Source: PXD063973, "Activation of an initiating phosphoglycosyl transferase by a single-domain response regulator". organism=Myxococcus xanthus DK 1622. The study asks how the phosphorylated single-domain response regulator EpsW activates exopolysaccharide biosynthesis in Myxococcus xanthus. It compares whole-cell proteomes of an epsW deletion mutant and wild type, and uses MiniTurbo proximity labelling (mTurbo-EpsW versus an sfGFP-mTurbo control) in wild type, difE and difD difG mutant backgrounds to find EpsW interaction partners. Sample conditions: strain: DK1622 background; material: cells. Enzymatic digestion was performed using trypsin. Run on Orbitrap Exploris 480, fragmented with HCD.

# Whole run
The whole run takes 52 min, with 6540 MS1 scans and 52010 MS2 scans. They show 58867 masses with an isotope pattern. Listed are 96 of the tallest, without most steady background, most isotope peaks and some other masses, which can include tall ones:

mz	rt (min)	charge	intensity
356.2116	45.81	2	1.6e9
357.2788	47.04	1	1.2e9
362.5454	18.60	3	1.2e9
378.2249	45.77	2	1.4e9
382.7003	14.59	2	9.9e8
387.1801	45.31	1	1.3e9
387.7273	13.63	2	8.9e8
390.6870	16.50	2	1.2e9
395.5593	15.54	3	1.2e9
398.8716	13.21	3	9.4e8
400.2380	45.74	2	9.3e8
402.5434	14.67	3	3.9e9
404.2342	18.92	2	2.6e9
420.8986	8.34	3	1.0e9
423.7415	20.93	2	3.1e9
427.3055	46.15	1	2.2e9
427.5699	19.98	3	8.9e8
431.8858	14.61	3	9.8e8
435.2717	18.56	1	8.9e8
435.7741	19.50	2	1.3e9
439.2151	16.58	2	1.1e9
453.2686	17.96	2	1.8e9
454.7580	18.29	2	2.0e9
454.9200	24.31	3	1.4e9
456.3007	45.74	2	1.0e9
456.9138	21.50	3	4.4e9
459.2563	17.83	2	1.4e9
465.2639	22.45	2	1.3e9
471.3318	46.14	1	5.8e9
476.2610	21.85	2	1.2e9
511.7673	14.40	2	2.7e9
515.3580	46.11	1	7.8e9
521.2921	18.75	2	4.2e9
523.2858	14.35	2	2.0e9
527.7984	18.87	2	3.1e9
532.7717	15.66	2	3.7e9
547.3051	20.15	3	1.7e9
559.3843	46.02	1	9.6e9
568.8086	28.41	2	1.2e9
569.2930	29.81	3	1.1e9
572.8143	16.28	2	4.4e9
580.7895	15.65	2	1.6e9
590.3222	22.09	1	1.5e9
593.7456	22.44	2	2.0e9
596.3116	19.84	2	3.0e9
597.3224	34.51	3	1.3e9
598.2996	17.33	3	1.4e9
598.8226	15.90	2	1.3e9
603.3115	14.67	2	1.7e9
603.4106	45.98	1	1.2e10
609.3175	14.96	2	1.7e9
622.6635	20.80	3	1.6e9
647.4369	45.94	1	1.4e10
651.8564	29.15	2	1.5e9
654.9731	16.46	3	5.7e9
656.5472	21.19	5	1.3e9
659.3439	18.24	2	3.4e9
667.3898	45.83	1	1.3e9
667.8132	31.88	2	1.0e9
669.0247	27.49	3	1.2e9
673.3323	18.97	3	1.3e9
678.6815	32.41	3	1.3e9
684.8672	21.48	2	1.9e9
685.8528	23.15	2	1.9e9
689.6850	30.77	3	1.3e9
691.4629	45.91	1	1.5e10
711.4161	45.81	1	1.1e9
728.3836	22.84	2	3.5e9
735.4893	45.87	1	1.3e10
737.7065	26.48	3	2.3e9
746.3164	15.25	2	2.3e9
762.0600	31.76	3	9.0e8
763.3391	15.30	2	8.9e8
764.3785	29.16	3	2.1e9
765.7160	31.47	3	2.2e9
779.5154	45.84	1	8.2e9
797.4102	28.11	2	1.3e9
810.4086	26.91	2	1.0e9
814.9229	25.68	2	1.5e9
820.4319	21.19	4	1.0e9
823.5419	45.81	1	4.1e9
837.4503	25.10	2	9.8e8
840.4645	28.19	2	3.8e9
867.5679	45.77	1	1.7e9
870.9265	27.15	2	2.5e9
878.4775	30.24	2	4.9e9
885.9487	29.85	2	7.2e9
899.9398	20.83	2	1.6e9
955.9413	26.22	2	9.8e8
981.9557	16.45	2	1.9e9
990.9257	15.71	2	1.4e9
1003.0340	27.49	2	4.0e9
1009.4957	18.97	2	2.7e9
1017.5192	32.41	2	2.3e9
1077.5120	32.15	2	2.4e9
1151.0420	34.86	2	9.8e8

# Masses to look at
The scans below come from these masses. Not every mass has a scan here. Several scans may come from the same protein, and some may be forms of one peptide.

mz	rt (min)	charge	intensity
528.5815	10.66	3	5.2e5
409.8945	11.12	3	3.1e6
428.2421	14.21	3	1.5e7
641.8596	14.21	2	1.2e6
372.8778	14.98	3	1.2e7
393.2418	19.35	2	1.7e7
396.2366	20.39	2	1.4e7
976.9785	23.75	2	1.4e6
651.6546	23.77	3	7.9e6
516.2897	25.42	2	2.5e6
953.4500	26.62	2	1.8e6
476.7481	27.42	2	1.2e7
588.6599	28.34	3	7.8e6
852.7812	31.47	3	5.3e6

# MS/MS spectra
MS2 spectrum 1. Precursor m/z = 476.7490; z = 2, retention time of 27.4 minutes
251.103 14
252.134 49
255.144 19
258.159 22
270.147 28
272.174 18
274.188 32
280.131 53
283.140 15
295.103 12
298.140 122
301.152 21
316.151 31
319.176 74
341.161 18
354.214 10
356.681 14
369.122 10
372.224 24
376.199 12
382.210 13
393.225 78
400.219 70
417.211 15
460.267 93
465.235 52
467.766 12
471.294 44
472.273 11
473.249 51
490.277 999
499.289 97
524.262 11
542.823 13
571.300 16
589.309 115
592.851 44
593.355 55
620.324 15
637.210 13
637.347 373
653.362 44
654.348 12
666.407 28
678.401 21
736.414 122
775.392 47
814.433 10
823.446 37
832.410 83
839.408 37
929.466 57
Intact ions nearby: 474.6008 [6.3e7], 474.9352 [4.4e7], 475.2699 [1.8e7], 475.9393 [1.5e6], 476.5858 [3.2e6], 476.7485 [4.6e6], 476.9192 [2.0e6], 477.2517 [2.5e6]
Peak annotations: 393.225: y3; 490.277: y4; 637.347: y5; 319.176: y5 2+; 736.414: y6; 823.446: y7; 316.151: b3; 376.199: y3-NH3; 473.249: y4-NH3; 620.324: y5-NH3; 298.140: b3-H2O
Likeliest peptide: ESVFPFAR (confidence 99%)
From: Carbamoyl phosphate synthase large chain (carB, Q1D6Y8)

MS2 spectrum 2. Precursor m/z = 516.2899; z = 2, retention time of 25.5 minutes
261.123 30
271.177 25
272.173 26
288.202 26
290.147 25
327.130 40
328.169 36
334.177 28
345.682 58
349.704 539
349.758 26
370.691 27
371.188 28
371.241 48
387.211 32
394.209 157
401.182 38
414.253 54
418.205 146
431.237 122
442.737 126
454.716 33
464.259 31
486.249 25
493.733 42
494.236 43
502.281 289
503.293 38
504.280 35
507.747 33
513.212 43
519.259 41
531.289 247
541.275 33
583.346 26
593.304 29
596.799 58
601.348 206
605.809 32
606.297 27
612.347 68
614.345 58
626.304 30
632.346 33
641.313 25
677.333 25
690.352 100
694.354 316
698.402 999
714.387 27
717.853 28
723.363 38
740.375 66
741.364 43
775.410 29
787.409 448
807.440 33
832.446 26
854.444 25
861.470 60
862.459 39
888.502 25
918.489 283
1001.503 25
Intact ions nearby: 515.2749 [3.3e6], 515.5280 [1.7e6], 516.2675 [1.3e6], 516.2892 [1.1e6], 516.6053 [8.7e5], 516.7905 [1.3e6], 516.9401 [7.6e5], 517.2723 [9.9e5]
Peak annotations: 272.173: y2; 371.241: y3; 502.281: y4; 601.348: y5; 698.402: y6; 349.704: y6 2+; 861.470: y7; 918.489: y8; 334.177: b3; 431.237: b4; 261.123: YP internal; 328.169: PVM internal
Likeliest peptide: IGYPVMVRP (confidence 99%)
From: Carbamoyl phosphate synthase large chain (carB, Q1D6Y8)

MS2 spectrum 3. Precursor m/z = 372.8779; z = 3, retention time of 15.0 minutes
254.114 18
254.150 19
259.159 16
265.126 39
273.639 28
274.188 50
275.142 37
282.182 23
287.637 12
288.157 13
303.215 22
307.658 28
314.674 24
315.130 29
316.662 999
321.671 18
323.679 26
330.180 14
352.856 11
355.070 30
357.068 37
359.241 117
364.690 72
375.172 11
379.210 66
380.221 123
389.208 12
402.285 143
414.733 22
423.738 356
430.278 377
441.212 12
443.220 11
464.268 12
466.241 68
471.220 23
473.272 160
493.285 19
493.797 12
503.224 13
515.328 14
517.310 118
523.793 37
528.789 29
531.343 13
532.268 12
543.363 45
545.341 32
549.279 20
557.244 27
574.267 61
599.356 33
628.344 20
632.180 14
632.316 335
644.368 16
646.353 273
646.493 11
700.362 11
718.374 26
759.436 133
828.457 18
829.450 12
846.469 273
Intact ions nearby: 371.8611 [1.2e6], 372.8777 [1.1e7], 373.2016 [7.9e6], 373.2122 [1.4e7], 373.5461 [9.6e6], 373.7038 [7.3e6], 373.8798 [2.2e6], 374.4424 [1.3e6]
Peak annotations: 359.241: y3; 430.278: y4; 543.363: y5; 375.172: b3; 503.224: b4; 574.267: b5; 287.637: b5 2+; 557.244: b5-NH3
Likeliest peptide: MKDQAIALAR (confidence 90%)
From: Carbamoyl phosphate synthase large chain (carB, Q1D6Y8)

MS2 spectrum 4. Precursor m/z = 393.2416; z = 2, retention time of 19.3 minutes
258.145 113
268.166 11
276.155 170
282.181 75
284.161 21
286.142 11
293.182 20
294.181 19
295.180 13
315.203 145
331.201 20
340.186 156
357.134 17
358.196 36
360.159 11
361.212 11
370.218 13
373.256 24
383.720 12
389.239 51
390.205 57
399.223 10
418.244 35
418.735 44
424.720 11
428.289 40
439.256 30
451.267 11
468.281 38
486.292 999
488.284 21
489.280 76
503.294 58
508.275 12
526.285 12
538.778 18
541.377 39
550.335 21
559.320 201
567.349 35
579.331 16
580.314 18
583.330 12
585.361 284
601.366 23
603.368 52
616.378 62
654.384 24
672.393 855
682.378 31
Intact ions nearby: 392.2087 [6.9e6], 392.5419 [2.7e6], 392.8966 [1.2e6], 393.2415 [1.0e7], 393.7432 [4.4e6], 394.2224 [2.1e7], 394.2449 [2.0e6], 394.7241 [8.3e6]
Peak annotations: 276.155: y2; 389.239: y3; 486.292: y4; 585.361: y5; 293.182: y5 2+; 672.393: y6; 258.145: y2-H2O; 468.281: y4-H2O; 567.349: y5-H2O; 654.384: y6-H2O; 282.181: b3-H2O; 284.161: SVP internal; 340.186: PLE internal; 439.256: VPLE internal
Likeliest peptide: ISVPLEK (confidence 99%)
From: Carbamoyl phosphate synthase large chain (carB, Q1D6Y8)

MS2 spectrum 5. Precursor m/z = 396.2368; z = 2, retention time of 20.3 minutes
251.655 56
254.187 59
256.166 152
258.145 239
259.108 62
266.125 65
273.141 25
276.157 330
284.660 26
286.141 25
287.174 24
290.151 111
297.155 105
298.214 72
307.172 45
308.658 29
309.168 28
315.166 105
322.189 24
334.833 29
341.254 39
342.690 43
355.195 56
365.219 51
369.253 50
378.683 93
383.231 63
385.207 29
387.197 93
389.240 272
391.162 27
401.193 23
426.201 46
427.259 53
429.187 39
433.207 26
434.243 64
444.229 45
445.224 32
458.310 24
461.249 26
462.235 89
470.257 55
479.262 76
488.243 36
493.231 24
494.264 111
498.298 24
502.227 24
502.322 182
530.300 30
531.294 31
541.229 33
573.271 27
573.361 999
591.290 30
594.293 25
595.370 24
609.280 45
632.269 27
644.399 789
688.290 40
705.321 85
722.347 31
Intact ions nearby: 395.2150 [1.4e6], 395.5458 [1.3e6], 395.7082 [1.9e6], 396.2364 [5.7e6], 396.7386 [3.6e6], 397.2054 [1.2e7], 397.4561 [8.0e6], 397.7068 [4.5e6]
Peak annotations: 276.157: y2; 389.240: y3; 502.322: y4; 573.361: y5; 644.399: y6; 290.151: b3; 258.145: y2-H2O; 256.166: AAL internal; 298.214: ALI internal; 369.253: AALI internal; 427.259: ALIE internal
Likeliest peptide: FAALIEK (confidence 99%)
From: Carbamoyl phosphate synthase large chain (carB, Q1D6Y8)

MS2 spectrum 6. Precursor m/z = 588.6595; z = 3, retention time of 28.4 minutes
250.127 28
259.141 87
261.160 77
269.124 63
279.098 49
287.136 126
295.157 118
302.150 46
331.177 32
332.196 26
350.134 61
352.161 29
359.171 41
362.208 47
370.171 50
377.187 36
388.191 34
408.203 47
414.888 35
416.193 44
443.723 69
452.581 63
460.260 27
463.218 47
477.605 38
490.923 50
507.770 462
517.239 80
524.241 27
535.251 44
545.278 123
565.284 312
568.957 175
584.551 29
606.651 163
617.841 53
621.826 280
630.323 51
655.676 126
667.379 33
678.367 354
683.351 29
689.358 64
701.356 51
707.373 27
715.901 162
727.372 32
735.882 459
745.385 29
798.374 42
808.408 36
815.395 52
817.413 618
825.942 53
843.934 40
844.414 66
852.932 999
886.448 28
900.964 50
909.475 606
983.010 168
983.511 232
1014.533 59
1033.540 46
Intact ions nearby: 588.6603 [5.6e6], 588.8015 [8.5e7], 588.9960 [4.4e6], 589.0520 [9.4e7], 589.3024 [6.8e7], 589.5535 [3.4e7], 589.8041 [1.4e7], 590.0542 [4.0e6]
Peak annotations: 617.841: y11 2+; 667.379: y12 2+; 715.901: y13 2+; 477.605: y13 3+; 825.942: y15 2+; 707.373: y13-NH3 2+
Likeliest peptide: IGYPVMVRPSYVLGGR (confidence 60%); else other (confidence 40%)
From: Carbamoyl phosphate synthase large chain (carB, Q1D6Y8), if the peptide is right
Likely also present: TGGATFLAYDLIDKAPEERER (4+), giving 287.136: b4; 460.260: y3; 535.251: b6; 815.395: y6; 1014.533: y8

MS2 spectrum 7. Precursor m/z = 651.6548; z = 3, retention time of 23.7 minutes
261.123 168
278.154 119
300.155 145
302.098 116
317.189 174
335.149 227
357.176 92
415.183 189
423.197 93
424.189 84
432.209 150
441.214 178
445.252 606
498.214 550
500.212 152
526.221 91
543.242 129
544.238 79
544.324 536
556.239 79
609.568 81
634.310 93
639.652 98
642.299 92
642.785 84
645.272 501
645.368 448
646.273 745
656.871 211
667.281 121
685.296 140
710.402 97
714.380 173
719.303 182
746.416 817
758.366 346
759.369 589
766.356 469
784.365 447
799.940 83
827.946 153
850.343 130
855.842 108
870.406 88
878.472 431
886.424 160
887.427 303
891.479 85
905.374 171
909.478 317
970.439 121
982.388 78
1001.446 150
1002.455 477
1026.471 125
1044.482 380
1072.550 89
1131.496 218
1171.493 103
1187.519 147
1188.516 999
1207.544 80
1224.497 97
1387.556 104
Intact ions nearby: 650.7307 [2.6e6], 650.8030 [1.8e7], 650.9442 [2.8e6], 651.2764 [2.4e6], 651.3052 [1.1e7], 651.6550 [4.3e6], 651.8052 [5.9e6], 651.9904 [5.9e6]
Peak annotations: 317.189: y3; 445.252: y4; 544.324: y5; 645.368: y6; 746.416: y7; 909.478: y8; 1072.550: y9; 685.296: b6; 784.365: b7; 441.214: b8 2+; 1044.482: b9; 1207.544: b10; 667.281: b6-H2O; 766.356: b7-H2O; 432.209: b8-H2O 2+; 1026.471: b9-H2O; 424.189: PYY internal
Likeliest peptide: ESLMHSVPYYTTVQAAR (confidence 99%)
From: Carbamoyl phosphate synthase large chain (carB, Q1D6Y8)
Likely also present: IGEDQLFYC[+57.0215]R (2+), giving 300.155: b3; 335.149: y2; 415.183: b4; 498.214: y3; 543.242: b5; 758.366: y5; 886.424: y6; 1001.446: y7; 1187.519: y9

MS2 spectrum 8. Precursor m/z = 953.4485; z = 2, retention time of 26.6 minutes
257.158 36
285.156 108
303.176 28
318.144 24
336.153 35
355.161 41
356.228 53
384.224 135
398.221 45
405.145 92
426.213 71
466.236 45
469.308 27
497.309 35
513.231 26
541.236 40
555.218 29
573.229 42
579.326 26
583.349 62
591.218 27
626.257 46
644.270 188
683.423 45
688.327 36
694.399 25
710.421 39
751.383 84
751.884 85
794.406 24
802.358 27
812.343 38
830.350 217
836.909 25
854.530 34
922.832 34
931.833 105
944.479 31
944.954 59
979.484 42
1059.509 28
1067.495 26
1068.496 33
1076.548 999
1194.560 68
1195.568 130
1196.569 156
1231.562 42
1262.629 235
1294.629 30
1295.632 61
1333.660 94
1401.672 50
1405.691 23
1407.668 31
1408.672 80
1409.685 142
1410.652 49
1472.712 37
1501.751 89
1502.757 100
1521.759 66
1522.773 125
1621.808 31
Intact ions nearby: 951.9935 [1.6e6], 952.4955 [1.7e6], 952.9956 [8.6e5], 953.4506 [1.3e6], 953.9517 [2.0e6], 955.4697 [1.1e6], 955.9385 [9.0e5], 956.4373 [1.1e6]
Peak annotations: 303.176: y2; 466.236: y3; 579.326: y4; 794.406: y6; 979.484: y8; 1076.548: y9; 1262.629: y10; 1333.660: y11; 1501.751: y13; 751.383: y13 2+; 405.145: b4; 573.229: b6; 644.270: b7; 830.350: b8; 1059.509: y9-NH3; 555.218: b6-H2O; 626.257: b7-H2O; 812.343: b8-H2O; 802.358: a8; 944.954: p-NH3 2+; 355.161: DPAA internal; 426.213: PAAW internal; 751.884: y13 2+ iso1; 1502.757: y13 iso1
Likeliest peptide: TGMDPAAWPGQNTLYQR (confidence 99%)
From: Uncharacterized protein (MXAN_1274, Q1DCU2)

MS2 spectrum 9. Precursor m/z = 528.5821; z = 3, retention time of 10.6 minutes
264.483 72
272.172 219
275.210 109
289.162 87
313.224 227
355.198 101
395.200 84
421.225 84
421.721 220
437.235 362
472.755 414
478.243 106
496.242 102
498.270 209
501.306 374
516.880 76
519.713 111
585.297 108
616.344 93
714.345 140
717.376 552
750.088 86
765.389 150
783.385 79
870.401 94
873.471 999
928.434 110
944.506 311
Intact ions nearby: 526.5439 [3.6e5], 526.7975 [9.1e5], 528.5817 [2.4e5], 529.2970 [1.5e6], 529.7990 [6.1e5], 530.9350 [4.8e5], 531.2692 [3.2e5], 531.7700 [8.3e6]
Peak annotations: 272.172: y2; 498.270: y4; 585.297: y5; 714.345: y6; 395.200: b4; 496.242: b5; 870.401: b9; 478.243: b5-H2O
Likeliest peptide: HSGLTSTGEESPEPR (confidence 90%)
From: SbsA Ig-like domain-containing protein (MXAN_1693, Q1DBM8)
Likely also present: LAGVTDPEKK (2+), giving 275.210: y2; 501.306: y4; 717.376: y6; 783.385: b8; 873.471: y8; 944.506: y9

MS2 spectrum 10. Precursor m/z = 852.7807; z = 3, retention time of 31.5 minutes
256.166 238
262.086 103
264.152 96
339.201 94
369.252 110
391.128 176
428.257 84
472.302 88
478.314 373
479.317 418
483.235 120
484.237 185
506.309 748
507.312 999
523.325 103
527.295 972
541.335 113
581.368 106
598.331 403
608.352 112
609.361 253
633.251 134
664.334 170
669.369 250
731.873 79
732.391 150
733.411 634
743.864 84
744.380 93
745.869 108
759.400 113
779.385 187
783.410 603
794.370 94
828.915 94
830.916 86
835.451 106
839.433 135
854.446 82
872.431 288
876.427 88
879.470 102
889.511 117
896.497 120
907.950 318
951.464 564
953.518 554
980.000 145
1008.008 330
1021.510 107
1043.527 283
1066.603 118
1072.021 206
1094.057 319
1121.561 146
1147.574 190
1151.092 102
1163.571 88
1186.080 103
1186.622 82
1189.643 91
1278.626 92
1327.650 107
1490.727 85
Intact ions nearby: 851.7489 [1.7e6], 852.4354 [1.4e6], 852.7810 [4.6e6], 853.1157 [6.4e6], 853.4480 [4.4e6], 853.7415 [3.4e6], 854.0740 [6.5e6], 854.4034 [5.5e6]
Peak annotations: 527.295: y5; 264.152: y5 2+; 598.331: y6; 669.369: y7; 783.410: y8; 896.497: y9; 953.518: y10; 1066.603: y11; 262.086: b2; 391.128: b3; 633.251: b5; 1327.650: b11; 664.334: b11 2+; 1490.727: b12; 745.869: b12 2+; 830.916: b14 2+; 980.000: b17 2+; 879.470: y9-NH3; 1189.643: y22-H2O 2+; 339.201: PLQ internal
Likeliest peptide: C[+57.0215]TELEVKPLQEYLGINAAPPGTR (confidence 90%)
From: Carbamoyl phosphate synthase large chain (carB, Q1D6Y8)

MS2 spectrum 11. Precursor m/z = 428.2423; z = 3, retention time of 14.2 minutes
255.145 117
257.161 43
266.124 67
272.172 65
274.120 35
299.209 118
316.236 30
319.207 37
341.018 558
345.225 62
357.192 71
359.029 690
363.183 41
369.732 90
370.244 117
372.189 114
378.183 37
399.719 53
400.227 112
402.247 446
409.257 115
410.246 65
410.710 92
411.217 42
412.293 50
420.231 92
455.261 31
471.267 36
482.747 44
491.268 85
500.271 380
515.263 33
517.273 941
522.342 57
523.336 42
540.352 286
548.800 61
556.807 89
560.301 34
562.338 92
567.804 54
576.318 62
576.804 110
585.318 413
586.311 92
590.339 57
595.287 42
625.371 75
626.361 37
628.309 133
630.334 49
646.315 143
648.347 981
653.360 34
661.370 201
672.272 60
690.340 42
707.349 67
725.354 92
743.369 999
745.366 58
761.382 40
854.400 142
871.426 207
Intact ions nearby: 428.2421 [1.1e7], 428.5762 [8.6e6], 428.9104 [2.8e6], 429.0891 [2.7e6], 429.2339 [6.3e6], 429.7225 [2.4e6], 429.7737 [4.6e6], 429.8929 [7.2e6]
Peak annotations: 345.225: y3; 402.247: y4; 517.273: y5; 646.315: y6; 743.369: y7; 372.189: y7 2+; 871.426: y8; 500.271: y9 2+; 556.807: y10 2+; 585.318: y11 2+; 412.293: b4; 540.352: b5; 319.207: b6 2+; 628.309: y6-H2O; 725.354: y7-H2O; 363.183: y7-H2O 2+; 854.400: y8-NH3; 576.318: y11-H2O 2+; 576.804: y11-NH3 2+; 522.342: b5-H2O; 257.161: KQ internal; 299.209: GLK internal; 370.244: LKQ internal
Likeliest peptide: LGLKQPEN[+0.9840]GVAR (confidence 99%)
From: Carbamoyl phosphate synthase large chain (carB, Q1D6Y8)

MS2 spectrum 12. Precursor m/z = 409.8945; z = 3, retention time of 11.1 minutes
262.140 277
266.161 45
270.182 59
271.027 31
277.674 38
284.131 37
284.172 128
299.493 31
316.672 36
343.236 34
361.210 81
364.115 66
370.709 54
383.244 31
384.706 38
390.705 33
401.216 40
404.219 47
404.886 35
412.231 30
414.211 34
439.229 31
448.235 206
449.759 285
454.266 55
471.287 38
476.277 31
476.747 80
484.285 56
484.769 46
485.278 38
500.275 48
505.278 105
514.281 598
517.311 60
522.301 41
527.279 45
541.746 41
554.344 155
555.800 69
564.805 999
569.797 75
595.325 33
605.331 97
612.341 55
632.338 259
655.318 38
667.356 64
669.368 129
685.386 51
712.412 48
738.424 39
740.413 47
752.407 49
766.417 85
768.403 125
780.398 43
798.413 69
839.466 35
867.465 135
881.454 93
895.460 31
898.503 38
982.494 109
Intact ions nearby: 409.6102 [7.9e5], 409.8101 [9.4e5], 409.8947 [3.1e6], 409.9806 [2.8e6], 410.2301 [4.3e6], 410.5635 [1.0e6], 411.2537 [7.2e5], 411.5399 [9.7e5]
Peak annotations: 262.140: y2; 361.210: y3; 685.386: y6; 898.503: y8; 449.759: y8 2+; 514.281: y9 2+; 564.805: y10 2+; 867.465: b8; 505.278: y9-H2O 2+; 555.800: y10-H2O 2+; 404.219: p-NH3 3+
Likeliest peptide: VTEGRPNIVDK (confidence 99%)
From: Carbamoyl phosphate synthase large chain (carB, Q1D6Y8)
Likely also present: LKTIQTGPEGQTVHK (4+), giving 284.172: y2; 343.236: b3; 484.285: y4; 669.368: y6; 798.413: y7; 895.460: y8

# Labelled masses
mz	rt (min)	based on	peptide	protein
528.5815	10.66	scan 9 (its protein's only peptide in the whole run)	HSGLTSTGEESPEPR	SbsA Ig-like domain-containing protein (Q1DBM8) (rests on one peptide)
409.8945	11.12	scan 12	VTEGRPNIVDK	carB
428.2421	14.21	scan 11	LGLKQPEN[+0.9840]GVAR	carB
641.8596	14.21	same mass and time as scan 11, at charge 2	LGLKQPEN[+0.9840]GVAR	carB
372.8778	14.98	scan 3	MKDQAIALAR	carB
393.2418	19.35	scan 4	ISVPLEK	carB
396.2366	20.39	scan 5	FAALIEK	carB
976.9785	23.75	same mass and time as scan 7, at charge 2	ESLMHSVPYYTTVQAAR	carB
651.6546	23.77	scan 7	ESLMHSVPYYTTVQAAR	carB
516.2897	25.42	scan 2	IGYPVMVRP	carB
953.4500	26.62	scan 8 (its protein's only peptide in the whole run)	TGMDPAAWPGQNTLYQR	Uncharacterized protein (Q1DCU2) (rests on one peptide)
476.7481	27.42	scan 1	ESVFPFAR	carB
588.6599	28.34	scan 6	IGYPVMVRPSYVLGGR (uncertain)	carB, if the peptide is right
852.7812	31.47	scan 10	C[+57.0215]TELEVKPLQEYLGINAAPPGTR	carB

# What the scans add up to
- Scans 1, 2, 3, 4, 5, 7, 10, 11 and 12: 9 peptides of Carbamoyl phosphate synthase large chain (carB, Q1D6Y8). These scans cover residues 650-656, 678-696, 708-716, 810-819, 893-900, 995-1005, 1033-1049 and 1060-1082 of its 1083 residues. Scan 6 may belong here too.